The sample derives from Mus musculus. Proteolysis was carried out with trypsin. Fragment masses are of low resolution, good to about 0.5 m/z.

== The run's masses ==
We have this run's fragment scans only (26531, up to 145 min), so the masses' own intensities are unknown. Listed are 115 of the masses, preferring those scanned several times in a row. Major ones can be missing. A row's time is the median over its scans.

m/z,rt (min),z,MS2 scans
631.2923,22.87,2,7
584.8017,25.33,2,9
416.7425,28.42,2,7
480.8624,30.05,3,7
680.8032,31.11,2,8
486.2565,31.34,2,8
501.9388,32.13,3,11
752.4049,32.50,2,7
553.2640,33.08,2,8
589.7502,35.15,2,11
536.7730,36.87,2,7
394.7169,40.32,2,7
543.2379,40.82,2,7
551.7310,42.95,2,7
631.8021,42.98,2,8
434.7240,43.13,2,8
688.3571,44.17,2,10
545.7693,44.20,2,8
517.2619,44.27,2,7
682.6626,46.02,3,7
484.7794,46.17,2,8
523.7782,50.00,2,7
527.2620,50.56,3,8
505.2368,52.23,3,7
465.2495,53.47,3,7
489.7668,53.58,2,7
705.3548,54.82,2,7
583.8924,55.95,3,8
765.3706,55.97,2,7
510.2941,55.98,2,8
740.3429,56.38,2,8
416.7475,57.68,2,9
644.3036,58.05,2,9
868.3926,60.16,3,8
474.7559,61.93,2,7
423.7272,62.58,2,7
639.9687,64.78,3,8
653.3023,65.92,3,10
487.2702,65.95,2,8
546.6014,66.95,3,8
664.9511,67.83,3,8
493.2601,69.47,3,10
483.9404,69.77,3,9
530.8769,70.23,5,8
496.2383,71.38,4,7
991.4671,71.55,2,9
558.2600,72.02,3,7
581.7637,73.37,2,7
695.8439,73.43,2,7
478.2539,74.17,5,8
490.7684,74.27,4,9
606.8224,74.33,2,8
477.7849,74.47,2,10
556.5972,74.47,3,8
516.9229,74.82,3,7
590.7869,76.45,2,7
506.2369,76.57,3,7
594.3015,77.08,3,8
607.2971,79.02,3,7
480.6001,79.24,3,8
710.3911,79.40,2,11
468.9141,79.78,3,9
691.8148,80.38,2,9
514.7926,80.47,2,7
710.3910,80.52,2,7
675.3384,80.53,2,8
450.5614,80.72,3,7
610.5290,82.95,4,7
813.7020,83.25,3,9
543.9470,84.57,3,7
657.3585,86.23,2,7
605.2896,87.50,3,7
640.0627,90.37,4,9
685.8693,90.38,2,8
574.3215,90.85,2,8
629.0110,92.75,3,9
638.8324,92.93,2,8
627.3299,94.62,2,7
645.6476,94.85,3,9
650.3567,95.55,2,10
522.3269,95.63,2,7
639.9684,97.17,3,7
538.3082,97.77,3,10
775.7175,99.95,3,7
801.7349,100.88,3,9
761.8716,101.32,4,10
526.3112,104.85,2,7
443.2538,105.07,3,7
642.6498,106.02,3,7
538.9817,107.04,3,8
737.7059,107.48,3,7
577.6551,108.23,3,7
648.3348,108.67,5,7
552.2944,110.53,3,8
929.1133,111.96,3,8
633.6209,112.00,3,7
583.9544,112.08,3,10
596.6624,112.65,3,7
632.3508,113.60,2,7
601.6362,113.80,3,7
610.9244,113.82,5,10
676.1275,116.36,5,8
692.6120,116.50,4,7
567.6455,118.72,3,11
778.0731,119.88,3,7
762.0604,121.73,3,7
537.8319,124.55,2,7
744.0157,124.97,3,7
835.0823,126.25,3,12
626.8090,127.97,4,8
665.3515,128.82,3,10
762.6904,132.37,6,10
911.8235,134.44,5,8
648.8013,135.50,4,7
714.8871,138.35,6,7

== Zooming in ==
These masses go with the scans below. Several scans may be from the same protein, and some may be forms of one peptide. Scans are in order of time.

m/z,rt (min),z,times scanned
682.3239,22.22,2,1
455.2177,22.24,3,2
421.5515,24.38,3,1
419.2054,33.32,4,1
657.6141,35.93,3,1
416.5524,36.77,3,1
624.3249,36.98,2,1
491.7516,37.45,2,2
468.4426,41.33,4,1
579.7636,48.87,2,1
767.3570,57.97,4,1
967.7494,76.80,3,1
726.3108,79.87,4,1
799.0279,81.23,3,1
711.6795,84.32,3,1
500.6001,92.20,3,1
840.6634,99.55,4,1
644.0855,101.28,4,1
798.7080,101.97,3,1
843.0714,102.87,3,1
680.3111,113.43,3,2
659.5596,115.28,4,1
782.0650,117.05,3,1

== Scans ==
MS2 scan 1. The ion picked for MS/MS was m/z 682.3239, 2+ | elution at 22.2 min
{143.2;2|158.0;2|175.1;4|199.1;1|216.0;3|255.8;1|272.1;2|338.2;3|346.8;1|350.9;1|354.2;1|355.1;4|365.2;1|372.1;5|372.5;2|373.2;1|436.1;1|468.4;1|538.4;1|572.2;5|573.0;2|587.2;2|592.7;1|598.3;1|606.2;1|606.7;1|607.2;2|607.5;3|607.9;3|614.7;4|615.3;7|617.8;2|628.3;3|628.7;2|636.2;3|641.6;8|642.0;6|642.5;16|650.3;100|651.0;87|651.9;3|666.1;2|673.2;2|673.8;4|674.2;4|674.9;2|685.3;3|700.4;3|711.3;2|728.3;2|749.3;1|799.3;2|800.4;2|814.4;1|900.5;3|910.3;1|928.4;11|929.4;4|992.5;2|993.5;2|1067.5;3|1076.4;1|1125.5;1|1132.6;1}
Peptide candidates:
1) NTRNEIAEM[Oxidation]NR (prob. 90%)
Ions assigned:
928.4,b8
615.3,b5
372.1,b3
175.1,y1
929.4,b8+i
355.1,b3-NH3
700.4,a6
636.2,y5
900.5,a8
216.0,b2
158.0,y1-NH3
272.1,y2-NH3

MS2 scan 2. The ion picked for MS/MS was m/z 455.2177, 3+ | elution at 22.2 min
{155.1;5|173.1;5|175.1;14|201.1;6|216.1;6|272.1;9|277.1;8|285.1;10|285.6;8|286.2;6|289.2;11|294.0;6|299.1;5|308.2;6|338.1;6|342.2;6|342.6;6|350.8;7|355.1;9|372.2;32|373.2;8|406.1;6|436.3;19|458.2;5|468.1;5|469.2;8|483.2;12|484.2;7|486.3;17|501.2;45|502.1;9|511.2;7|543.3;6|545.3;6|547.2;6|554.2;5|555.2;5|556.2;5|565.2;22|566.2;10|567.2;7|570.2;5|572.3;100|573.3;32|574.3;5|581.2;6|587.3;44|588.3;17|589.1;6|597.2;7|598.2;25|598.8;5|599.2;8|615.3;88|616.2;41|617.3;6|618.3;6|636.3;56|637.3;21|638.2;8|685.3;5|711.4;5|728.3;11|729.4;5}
The same neutral mass as scan 1, at another charge and at about the same time. Recurring here: scan 1's b2, b3, b5, y1 and y5.
Peptide candidates:
1) NTRNEIAEM[Oxidation]NR (prob. 99%)
Ions assigned:
615.3,b5
636.3,y5
616.2,b5+i
372.2,b3
598.2,b5-NH3
565.2,y4
637.3,y5+i
436.3,y3
486.3,b4
175.1,y1
728.3,b6
289.2,y2
566.2,y4+i
272.1,y2-NH3
355.1,b3-NH3
373.2,b3+i
469.2,b4-NH3
597.2,b5-H2O
308.2,b5(2+)
547.2,y4-H2O
216.1,b2
729.4,b6+i

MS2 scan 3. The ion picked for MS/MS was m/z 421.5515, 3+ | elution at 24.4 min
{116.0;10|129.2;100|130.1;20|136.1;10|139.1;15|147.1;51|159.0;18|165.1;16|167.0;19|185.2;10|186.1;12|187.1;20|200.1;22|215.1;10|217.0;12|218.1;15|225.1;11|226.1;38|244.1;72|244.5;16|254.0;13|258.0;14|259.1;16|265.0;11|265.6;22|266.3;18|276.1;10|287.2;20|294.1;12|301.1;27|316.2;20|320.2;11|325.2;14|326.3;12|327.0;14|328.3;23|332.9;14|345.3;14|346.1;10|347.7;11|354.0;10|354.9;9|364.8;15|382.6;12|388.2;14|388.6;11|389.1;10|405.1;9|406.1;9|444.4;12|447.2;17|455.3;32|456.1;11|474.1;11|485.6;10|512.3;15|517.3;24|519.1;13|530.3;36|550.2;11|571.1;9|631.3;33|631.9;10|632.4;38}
Peptide candidates:
1) M[Oxidation]QENITGKTPK (prob. 99%)
Ions assigned:
129.2,y1-H2O
244.1,y2
147.1,y1
226.1,y2-H2O
530.3,y5
631.3,y6
455.3,y4-H2O
265.6,y5(2+)
316.2,y6(2+)
259.1,b2-NH3
345.3,y3
519.1,b4
456.1,y4-H2O+i
276.1,b2
405.1,b3

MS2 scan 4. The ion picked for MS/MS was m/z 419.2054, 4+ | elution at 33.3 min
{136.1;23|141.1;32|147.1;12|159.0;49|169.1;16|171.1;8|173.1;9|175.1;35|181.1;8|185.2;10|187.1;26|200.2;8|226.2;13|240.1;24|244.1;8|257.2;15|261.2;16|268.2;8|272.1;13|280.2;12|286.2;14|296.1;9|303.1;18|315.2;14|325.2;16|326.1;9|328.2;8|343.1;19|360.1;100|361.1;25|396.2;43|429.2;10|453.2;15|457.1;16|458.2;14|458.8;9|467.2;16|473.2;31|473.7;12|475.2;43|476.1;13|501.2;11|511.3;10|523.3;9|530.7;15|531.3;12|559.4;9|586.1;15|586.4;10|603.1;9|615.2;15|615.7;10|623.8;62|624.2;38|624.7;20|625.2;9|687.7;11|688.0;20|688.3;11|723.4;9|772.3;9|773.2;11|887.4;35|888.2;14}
Peptide candidates:
1) IGEKWDRQGEDGQR (prob. 99%)
Ions assigned:
360.1,y3
623.8,y10(2+)
159.0,Imm-W
475.2,y4
175.1,y1
473.2,y8(2+)
361.1,y3+i
688.0,y11(2+)
343.1,y3-NH3
303.1,y2
530.7,y9(2+)
476.1,y4+i
272.1,a3
171.1,b2

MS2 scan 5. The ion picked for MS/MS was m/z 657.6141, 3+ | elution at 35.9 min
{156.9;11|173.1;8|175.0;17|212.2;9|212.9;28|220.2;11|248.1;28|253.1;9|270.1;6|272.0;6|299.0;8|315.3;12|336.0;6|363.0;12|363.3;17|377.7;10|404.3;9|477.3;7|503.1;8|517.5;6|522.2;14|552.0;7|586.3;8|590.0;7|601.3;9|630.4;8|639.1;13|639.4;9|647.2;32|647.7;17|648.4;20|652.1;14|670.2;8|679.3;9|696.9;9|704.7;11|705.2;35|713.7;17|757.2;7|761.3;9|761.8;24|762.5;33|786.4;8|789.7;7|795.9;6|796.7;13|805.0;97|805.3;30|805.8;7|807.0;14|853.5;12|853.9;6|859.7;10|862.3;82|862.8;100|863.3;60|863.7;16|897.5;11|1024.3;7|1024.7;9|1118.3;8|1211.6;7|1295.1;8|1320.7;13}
Peptide candidates: no confident match

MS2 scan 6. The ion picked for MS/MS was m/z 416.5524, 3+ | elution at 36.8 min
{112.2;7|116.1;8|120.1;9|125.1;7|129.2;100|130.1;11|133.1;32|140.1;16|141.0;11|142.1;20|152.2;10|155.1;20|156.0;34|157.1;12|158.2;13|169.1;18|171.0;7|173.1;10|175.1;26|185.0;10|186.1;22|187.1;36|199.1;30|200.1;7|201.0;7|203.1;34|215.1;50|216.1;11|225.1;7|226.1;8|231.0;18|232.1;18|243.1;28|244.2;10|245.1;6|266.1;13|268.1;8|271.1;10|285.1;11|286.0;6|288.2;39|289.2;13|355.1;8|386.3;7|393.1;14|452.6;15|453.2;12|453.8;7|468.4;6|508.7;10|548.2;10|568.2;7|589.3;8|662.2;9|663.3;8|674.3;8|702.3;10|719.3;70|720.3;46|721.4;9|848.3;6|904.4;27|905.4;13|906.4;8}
Peptide candidates:
1) LTEGKGNMELR (prob. 99%)
Ions assigned:
719.3,y6
215.1,b2
288.2,y2
187.1,a2
904.4,y8
175.1,y1
452.6,y8(2+)
905.4,y8+i
702.3,y6-NH3
548.2,y4
662.2,y5

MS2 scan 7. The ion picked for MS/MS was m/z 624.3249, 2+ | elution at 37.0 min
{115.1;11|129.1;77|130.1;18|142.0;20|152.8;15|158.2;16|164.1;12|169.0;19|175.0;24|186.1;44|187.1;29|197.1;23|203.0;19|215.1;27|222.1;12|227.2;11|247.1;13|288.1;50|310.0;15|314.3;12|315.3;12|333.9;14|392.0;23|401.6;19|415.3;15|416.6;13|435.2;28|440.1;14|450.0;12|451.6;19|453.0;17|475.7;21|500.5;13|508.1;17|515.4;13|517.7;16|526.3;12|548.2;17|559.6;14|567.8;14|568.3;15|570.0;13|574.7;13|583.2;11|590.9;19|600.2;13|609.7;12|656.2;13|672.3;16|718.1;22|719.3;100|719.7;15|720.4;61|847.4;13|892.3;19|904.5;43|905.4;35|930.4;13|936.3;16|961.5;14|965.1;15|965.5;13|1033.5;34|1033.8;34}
Same neutral mass as scan 6, in a different charge state and at about the same time. Recurring here: scan 6's b2, y1, y2, y4, y6 and y8.
Peptide candidates:
1) LTEGKGNMELR (prob. 99%)
Ions assigned:
719.3,y6
288.1,y2
904.5,y8
1033.5,y9
215.1,b2
175.0,y1
197.1,b2-H2O
548.2,y4
568.3,b6-H2O
567.8,y10(2+)
847.4,y7

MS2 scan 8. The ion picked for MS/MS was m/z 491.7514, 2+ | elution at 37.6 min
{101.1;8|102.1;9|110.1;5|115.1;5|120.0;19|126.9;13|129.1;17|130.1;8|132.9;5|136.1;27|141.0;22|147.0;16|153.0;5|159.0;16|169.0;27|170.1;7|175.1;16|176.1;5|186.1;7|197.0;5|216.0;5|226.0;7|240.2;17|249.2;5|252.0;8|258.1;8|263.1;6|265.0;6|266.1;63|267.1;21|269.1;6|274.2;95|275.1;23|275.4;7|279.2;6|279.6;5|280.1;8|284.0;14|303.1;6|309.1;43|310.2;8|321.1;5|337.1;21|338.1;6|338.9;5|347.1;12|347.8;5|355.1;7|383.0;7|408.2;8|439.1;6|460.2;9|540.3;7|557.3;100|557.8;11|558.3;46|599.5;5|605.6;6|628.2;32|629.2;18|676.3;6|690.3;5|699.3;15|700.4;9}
Peptide candidates:
1) EGPAAPADVR (prob. 99%)
Ions assigned:
557.3,y5
274.2,y2
266.1,b3-H2O
628.2,y6
169.0,b2-H2O
337.1,b4-H2O
175.1,y1
159.0,a2
699.3,y7
284.0,b3
460.2,y4
102.1,a1
408.2,b5-H2O
540.3,y5-NH3
355.1,b4
279.2,y5(2+)

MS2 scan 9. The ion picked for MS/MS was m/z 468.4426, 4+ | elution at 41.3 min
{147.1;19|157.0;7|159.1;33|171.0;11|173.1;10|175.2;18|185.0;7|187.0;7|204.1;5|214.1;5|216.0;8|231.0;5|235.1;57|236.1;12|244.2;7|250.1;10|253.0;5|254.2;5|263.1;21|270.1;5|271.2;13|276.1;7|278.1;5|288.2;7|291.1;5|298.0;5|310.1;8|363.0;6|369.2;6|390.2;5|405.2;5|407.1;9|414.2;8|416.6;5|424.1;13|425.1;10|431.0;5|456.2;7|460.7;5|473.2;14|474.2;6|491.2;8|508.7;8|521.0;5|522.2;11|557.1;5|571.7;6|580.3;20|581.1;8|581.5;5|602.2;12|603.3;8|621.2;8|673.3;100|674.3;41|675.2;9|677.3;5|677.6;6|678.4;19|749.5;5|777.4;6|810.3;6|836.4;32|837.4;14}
Peptide candidates:
1) C[Carbamidomethyl]DSSKWC[Carbamidomethyl]HDN[Deamidated]GVNYK (prob. 85%)
2) C[Carbamidomethyl]DSSKWC[Carbamidomethyl]HDNGVN[Deamidated]YK (prob. 10%)
These differ only in where the modification sits.
Ions assigned (best match):
159.1,Imm-W
580.3,y5
147.1,y1
678.4,y6-NH3
424.1,y3
522.2,b8-H2O(2+)
407.1,y3-NH3
581.1,y5+i
310.1,y2
276.1,b2
363.0,b3
810.3,y7
677.3,y6-H2O

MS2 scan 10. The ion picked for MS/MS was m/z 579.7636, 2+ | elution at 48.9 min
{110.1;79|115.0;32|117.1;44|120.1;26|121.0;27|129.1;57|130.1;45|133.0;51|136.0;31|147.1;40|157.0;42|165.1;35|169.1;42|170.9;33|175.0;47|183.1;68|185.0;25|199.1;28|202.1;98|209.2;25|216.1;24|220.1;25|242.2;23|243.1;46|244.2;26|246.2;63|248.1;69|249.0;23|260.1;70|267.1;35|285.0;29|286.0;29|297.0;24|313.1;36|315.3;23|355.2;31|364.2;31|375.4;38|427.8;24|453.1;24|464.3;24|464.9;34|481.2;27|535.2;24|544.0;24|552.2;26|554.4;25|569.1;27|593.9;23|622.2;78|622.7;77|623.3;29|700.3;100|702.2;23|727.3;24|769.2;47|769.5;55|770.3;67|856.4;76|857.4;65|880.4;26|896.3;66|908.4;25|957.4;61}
Peptide candidates:
1) SNTSFSC[Carbamidomethyl]ISR (prob. 99%)
Ions assigned:
202.1,b2
622.2,y5
856.4,y7
957.4,y8
769.5,y6
175.0,y1
157.0,y1-H2O
375.4,y3
286.0,b3-NH3
285.0,b3-H2O
120.1,Imm-F
880.4,b8-NH3
185.0,b2-NH3
535.2,y4

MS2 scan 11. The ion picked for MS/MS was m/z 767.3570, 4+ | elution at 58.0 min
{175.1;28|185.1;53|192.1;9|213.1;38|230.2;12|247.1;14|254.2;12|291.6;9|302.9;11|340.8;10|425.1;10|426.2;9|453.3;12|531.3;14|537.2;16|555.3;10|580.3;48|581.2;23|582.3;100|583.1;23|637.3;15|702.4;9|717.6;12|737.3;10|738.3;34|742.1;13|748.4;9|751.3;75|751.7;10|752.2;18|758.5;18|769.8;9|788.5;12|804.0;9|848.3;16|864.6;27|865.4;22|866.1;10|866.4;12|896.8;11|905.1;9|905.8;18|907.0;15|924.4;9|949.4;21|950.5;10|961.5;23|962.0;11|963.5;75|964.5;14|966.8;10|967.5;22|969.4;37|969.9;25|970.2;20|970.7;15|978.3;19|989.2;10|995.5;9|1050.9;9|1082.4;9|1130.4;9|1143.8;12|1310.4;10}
Peptide candidates:
1) RPGAAEPSPDGTTGHTYNQYTQR[Deamidated]YNQR (prob. 98%)
Ions assigned:
582.3,b6
580.3,y4
969.4,b19(2+)
738.3,a8
175.1,y1
583.1,b6+i
581.2,y4+i
865.4,y6
949.4,y7-NH3
978.3,b10
905.8,b18(2+)
848.3,b17(2+)
453.3,b5
254.2,b2
950.5,y7-NH3+i
737.3,y5
748.4,b8-H2O
1050.9,b20(2+)
291.6,b6(2+)

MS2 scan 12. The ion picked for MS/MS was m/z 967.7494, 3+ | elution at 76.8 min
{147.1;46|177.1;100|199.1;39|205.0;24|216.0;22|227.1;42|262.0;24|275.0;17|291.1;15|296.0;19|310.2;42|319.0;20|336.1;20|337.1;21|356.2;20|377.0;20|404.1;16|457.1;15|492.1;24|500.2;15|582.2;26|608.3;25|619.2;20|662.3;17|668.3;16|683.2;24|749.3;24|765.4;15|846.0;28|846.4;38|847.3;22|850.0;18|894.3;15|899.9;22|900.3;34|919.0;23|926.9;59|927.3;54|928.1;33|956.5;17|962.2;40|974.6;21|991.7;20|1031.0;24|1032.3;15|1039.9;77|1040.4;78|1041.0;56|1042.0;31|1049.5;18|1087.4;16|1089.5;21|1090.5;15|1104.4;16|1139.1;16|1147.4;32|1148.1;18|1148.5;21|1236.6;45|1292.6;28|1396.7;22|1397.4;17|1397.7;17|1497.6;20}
Peptide candidates:
1) GFNC[Carbamidomethyl]ESKPEPEETC[Carbamidomethyl]FDKYTGNTYK (prob. 99%)
Ions assigned:
177.1,a2
1040.4,y17(2+)
926.9,y15(2+)
147.1,y1
1236.6,y10
310.2,y2
846.4,y7
1147.4,y19(2+)
582.2,y5
608.3,b5
205.0,b2
749.3,y12(2+)
683.2,y6
1031.0,y17-H2O(2+)
899.9,y22(3+)
847.3,y7+i
1396.7,y11
1089.5,y9
974.6,y8
1497.6,y12
991.7,y16(2+)
319.0,b3
1049.5,b9
956.5,y8-H2O
1104.4,y18(2+)
1032.3,b9-NH3
291.1,a3
500.2,y12(3+)
765.4,y19(3+)
1090.5,y9+i

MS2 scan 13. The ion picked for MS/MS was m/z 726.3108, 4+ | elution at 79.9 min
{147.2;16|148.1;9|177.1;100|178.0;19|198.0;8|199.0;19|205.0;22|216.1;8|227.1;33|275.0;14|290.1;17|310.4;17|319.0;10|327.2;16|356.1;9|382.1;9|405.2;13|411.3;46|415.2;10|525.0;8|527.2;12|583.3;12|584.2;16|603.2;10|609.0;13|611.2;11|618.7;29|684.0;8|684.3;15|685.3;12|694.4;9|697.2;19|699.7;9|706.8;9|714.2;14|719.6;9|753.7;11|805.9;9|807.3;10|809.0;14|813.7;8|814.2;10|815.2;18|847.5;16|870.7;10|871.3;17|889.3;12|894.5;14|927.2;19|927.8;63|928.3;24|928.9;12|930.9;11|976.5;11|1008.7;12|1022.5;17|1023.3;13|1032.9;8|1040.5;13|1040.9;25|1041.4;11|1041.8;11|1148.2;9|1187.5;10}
Against scan 12, the neutral mass is about 0.99 Da heavier. Shared peaks include scan 12's b2, b3, y1 and y2.
Peptide candidates:
1) GFNC[Carbamidomethyl]ESKPEPEETC[Carbamidomethyl]FDKYTGN[Deamidated]TYK (prob. 95%)
Ions assigned:
177.1,a2
927.8,y15(2+)
411.3,y3
1040.9,y17(2+)
205.0,b2
310.4,y2
847.5,y7
147.2,y1
684.3,y6
809.0,y20(3+)
583.3,y5
753.7,b13(2+)
319.0,b3
1148.2,y19(2+)

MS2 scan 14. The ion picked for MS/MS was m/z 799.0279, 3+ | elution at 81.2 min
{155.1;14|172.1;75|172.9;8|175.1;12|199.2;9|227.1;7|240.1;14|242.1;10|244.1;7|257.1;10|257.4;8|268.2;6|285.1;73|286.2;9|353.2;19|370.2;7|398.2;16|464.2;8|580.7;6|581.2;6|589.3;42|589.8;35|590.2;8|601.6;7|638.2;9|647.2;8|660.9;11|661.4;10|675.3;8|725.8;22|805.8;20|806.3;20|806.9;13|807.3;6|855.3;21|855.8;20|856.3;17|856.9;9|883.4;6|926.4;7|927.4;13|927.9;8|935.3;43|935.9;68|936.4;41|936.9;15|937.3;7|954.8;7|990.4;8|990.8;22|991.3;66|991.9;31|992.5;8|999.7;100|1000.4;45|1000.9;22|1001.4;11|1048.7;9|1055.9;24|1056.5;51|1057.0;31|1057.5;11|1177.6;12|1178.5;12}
Peptide candidates:
1) GNLLQC[Carbamidomethyl]VC[Carbamidomethyl]TGN[Deamidated]GRGEWKC[Carbamidomethyl]ER (prob. 90%)
Ions assigned:
999.7,y16(2+)
172.1,b2
285.1,b3
935.9,y15(2+)
589.3,y9(2+)
1055.9,y17(2+)
725.8,y12(2+)
855.3,y14(2+)
805.8,y13(2+)
398.2,b4
155.1,b2-NH3
927.4,b8-H2O
175.1,y1
1177.6,y9
257.1,a3
990.4,y16-H2O(2+)
647.2,y10(2+)
675.3,y11(2+)
464.2,y3
370.2,a4
926.4,y15-H2O(2+)
268.2,b3-NH3

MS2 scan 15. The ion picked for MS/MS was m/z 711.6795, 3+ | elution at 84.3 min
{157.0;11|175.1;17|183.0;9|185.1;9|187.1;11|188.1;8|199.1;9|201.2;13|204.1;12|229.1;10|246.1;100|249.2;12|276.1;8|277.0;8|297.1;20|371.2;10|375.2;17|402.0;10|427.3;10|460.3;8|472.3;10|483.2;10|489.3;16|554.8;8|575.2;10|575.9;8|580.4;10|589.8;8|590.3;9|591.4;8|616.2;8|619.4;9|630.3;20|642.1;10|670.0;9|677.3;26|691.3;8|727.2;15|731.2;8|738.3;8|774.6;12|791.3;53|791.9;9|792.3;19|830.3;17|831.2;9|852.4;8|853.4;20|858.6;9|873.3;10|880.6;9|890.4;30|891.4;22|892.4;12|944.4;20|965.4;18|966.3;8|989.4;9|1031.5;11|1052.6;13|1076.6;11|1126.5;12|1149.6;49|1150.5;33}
Peptide candidates:
1) LSGDGM[Oxidation]GPVNISVVNSTGGNGGK (prob. 99%)
Ions assigned:
791.3,y9
890.4,y10
677.3,y8
891.4,y10+i
944.4,b10
965.4,b21(2+)
830.3,b9
375.2,y4
489.3,y6
201.2,b2
204.1,y2
1126.5,b12-H2O
1076.6,y12
187.1,y2-NH3 or b4(2+)
590.3,y7
989.4,y11
831.2,b9+i
731.2,b8
852.4,y18(2+)

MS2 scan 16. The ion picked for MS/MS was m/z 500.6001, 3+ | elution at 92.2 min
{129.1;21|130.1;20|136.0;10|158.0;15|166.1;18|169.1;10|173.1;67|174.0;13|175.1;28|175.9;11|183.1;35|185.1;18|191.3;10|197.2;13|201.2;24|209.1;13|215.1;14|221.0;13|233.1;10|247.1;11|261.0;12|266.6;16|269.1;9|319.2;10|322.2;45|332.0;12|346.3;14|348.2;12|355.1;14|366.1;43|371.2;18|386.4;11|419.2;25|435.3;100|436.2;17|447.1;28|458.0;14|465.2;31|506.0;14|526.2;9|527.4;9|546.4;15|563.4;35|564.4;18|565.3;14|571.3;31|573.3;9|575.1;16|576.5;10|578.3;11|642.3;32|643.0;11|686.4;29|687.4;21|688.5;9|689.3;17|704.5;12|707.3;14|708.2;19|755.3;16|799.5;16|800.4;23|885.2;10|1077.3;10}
Peptide candidates:
1) EVHVIEETQLFR (prob. 99%)
Ions assigned:
435.3,y3
322.2,y2
366.1,b3
563.4,y4
465.2,b4
686.4,y11(2+)
175.1,y1
201.2,a2
436.2,y3+i
707.3,b6
348.2,b3-H2O
578.3,b5
233.1,b4(2+)

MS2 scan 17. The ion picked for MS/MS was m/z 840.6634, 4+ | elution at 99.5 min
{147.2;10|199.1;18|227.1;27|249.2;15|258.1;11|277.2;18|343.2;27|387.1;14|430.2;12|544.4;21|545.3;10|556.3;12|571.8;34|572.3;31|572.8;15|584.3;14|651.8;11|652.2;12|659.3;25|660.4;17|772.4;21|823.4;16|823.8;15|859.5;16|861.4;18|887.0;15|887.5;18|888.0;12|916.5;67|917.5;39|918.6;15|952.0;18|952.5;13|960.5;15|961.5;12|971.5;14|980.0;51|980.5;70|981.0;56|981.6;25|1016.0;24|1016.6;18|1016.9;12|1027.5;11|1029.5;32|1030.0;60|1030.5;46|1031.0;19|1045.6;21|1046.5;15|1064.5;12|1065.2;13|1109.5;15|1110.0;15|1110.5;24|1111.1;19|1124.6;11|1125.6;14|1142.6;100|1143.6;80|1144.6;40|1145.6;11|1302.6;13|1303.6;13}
Peptide candidates: no confident match

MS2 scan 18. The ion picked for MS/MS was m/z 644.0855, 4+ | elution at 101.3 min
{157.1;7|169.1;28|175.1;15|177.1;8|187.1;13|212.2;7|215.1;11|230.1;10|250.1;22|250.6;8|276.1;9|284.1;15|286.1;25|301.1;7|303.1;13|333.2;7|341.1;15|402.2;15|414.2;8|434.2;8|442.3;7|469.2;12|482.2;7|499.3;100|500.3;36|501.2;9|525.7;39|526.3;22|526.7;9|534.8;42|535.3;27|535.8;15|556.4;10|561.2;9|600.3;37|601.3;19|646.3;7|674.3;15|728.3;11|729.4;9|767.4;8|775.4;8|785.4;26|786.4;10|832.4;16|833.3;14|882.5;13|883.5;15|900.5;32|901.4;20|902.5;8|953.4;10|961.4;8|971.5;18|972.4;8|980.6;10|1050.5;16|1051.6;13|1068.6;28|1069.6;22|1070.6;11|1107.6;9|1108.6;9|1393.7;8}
Peptide candidates:
1) TKTETITGFQVDAIPAN[Deamidated]GQTPVQR (prob. 85%)
Ions assigned:
499.3,y4
534.8,y10(2+)
600.3,y5
500.3,y4+i
900.5,y8
1068.6,y10
785.4,y7
286.1,y2-NH3
1069.6,y10+i
250.1,y4(2+)
901.4,y8+i
601.3,y5+i
971.5,y9
832.4,b8
1050.5,y10-H2O
883.5,y8-NH3
175.1,y1
402.2,y3
674.3,b6
882.5,y8-H2O
303.1,y2
1051.6,y10-H2O+i
728.3,y6
786.4,y7+i
953.4,y9-H2O
230.1,b2
1107.6,b10
561.2,b5
775.4,b7
972.4,y9+i
767.4,y7-H2O
961.4,b9-H2O
646.3,a6
482.2,y4-NH3
442.3,b4-H2O
157.1,y1-H2O
301.1,y5(2+)
212.2,b2-H2O

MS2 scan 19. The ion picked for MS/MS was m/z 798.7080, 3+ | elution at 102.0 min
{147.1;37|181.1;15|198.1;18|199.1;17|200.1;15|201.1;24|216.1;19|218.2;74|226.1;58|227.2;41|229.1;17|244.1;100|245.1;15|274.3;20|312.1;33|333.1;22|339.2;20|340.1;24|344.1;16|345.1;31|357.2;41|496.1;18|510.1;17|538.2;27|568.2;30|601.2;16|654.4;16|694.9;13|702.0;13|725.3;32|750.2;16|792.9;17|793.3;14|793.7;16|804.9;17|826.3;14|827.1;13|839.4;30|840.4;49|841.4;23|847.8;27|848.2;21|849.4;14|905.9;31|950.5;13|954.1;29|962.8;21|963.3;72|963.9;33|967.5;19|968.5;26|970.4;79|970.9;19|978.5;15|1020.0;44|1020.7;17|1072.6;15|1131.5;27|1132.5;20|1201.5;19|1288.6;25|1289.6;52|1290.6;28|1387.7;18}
Peptide candidates:
1) QDILDDSGYVSAYKNAGTYDAK (prob. 99%)
Ions assigned:
244.1,b2
218.2,y2
963.3,y18(2+)
226.1,b2-H2O
1020.0,y19(2+)
357.2,b3
147.1,y1
725.3,y7
568.2,b5-NH3
839.4,y8
954.1,y18-H2O(2+)
847.8,y16(2+)
1288.6,y12
340.1,b3-NH3
201.1,y2-NH3
333.1,y3
339.2,b3-H2O
216.1,a2
967.5,y9
1201.5,y11
1387.7,y13
496.1,y4
804.9,y15(2+)
792.9,parent-H2O(3+)
601.2,y11(2+)
654.4,y6
826.3,b8-H2O or b15-H2O(2+)

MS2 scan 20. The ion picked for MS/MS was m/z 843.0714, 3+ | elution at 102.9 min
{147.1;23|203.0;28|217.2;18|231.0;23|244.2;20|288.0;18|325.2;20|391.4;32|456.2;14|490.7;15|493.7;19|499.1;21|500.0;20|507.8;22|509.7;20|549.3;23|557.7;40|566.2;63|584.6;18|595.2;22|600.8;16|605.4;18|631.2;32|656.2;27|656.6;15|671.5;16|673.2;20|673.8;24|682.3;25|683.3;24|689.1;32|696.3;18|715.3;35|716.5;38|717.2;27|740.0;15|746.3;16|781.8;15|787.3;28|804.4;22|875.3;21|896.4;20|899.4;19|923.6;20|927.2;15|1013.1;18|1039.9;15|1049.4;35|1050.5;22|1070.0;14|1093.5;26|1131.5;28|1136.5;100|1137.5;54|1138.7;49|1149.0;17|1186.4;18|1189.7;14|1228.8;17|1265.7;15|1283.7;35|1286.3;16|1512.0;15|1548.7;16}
Peptide candidates:
1) TEGRPDMKTDLFSSSC[Carbamidomethyl]PGGIMLK (prob. 99%)
Ions assigned:
1136.5,y11
566.2,b10(2+)
1137.5,y11+i
1283.7,y12
715.3,y7
1049.4,y10
391.4,y3
1131.5,b10
203.0,a2
787.3,b7
656.2,b6
147.1,y1
231.0,b2
1050.5,y10+i
875.3,y8
493.7,b13(3+)
288.0,b3
696.3,b12(2+)
1149.0,y21(2+)
1548.7,b14-NH3
740.0,b13(2+)

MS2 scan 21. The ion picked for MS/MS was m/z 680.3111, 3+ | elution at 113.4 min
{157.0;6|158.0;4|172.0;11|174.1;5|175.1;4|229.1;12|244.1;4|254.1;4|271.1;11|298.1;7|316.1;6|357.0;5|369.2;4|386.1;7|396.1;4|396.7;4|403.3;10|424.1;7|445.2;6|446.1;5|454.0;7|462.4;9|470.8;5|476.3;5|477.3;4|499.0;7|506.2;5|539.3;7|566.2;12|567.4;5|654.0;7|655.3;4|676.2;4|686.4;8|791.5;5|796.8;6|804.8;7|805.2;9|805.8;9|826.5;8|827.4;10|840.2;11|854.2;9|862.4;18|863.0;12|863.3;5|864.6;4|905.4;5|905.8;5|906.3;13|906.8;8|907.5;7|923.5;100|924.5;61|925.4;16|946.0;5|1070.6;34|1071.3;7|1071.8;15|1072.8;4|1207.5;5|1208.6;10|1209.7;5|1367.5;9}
Peptide candidates:
1) GGNSN[Deamidated]GALC[Carbamidomethyl]HFPFLYNNR (prob. 40%)
Ions assigned:
923.5,y7
924.5,y7+i
1070.6,y8
862.4,y14(2+)
566.2,y4
229.1,b3
271.1,y2-H2O
403.3,y3
1367.5,y10
462.4,y7(2+)
805.2,y13(2+)
826.5,y6
298.1,b4-H2O
316.1,b4
157.0,y1-H2O
476.3,b10-H2O(2+)
905.8,y15(2+)
567.4,y4+i
1207.5,y9
905.4,y7-H2O
655.3,b8-NH3

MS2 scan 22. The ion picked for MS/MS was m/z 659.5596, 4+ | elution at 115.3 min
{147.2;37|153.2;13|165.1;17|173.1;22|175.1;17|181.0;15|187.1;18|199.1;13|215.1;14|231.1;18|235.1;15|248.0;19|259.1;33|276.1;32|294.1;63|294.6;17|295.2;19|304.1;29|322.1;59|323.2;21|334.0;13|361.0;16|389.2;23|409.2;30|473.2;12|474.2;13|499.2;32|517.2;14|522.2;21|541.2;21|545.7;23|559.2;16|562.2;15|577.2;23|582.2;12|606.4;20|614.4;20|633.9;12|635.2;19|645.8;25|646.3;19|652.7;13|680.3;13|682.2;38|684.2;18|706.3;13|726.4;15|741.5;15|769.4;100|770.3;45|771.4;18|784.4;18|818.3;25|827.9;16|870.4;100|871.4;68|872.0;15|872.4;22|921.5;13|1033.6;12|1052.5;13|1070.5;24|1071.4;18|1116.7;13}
Peptide candidates:
1) SPHPPEKC[Carbamidomethyl]VEEFQSLTSC[Carbamidomethyl]LDFK (prob. 99%)
Ions assigned:
870.4,y7
769.4,y6
871.4,y7+i
294.1,y2 or a3
322.1,b3
770.3,y6+i
682.2,y5
147.2,y1
259.1,b5(2+)
276.1,y2-H2O
409.2,y3
304.1,b3-H2O
645.8,b11(2+)
1070.5,y9
522.2,y4
1071.4,y9+i
1052.5,y9-H2O

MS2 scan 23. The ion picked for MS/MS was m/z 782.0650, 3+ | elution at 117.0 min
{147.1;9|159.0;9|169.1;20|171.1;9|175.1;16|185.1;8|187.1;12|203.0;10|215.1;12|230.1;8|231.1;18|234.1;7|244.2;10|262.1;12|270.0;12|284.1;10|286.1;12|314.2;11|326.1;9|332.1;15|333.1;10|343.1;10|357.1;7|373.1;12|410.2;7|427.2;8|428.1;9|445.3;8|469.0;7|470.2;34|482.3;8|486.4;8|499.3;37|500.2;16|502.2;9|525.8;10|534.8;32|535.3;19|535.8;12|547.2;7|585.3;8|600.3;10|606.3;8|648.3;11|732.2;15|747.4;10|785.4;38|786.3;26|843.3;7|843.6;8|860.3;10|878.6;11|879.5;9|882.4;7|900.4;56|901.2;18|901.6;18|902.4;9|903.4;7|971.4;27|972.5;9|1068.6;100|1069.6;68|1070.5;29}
Compared with scan 18, the neutral mass is about 229.14 Da lighter. Recurring here: that scan's y1, y4, y5, y7, y8, y9, y10 and y10(2+). Moved by the same mass: scan 18's b5 to 332.1 (b3 here), b6 to 445.3 (b4 here), b10 to 878.6 (b8 here).
Peptide candidates:
1) TETITGFQVDAIPAN[Deamidated]GQTPVQR (prob. 95%)
Ions assigned:
1068.6,y10
1069.6,y10+i
900.4,y8
785.4,y7
499.3,y4
534.8,y10(2+)
971.4,y9
901.2,y8+i
231.1,b2
500.2,y4+i
175.1,y1
332.1,b3
286.1,y2-NH3
314.2,b3-H2O
878.6,b8
600.3,y5
203.0,a2
972.5,y9+i
486.4,y9(2+)
445.3,b4
585.3,b6-H2O
427.2,b4-H2O
482.3,y4-NH3
882.4,y8-H2O

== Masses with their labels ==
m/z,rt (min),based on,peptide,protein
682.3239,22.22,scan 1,NTRNEIAEM[Oxidation]NR,Krt7 (or a close relative)
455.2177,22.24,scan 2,NTRNEIAEM[Oxidation]NR,Krt7 (or a close relative)
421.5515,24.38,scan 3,M[Oxidation]QENITGKTPK,Rsl1d1
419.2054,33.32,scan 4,IGEKWDRQGEDGQR,Fn1 (or a close relative)
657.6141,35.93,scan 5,no label,-
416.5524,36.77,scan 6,LTEGKGNMELR,Apom
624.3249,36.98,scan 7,LTEGKGNMELR,Apom
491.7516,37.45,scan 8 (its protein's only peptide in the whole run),EGPAAPADVR,Csf2ra (rests on one peptide)
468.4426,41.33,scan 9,C[Carbamidomethyl]DSSKWC[Carbamidomethyl]HDN[Deamidated]GVNYK (site uncertain),Fn1
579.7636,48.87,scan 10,SNTSFSC[Carbamidomethyl]ISR,"Krt2 (or a close relative), a contaminant"
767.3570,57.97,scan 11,RPGAAEPSPDGTTGHTYNQYTQR[Deamidated]YNQR,Fn1
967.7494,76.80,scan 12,GFNC[Carbamidomethyl]ESKPEPEETC[Carbamidomethyl]FDKYTGNTYK,Fn1
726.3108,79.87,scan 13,GFNC[Carbamidomethyl]ESKPEPEETC[Carbamidomethyl]FDKYTGN[Deamidated]TYK,Fn1
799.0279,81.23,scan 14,GNLLQC[Carbamidomethyl]VC[Carbamidomethyl]TGN[Deamidated]GRGEWKC[Carbamidomethyl]ER,Fn1
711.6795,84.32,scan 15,LSGDGM[Oxidation]GPVNISVVNSTGGNGGK,Krt7 (or a close relative)
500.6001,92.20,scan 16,EVHVIEETQLFR,Sema4d
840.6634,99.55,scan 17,no label,-
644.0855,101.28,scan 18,TKTETITGFQVDAIPAN[Deamidated]GQTPVQR,Fn1
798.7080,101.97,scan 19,QDILDDSGYVSAYKNAGTYDAK,Tppp3
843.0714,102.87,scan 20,TEGRPDMKTDLFSSSC[Carbamidomethyl]PGGIMLK,Apom
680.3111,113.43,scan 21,GGNSN[Deamidated]GALC[Carbamidomethyl]HFPFLYNNR (only a guess),"Fn1, if the peptide is right"
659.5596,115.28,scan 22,SPHPPEKC[Carbamidomethyl]VEEFQSLTSC[Carbamidomethyl]LDFK,Apom
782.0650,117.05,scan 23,TETITGFQVDAIPAN[Deamidated]GQTPVQR,Fn1

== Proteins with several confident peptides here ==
- Scans 1, 2 and 15: 2 peptides of Keratin, type II cytoskeletal 7 (Krt7, Q9DCV7). These scans cover residues 297-307 and 397-419 of its 457 residues.
- Scans 4, 9, 11, 12, 13, 14, 18 and 23: 7 peptides of Fibronectin (Fn1, P11276). These scans cover residues 85-108, 254-273, 1926-1949, 2335-2363 and 2425-2451 of its 2477 residues. 1 of the peptides could also come from a close relative. Scan 21 may belong here too.
- Scans 6, 7, 20 and 22: 3 peptides of Apolipoprotein M (Apom, Q9Z1R3). These scans cover residues 104-137 and 152-173 of its 190 residues.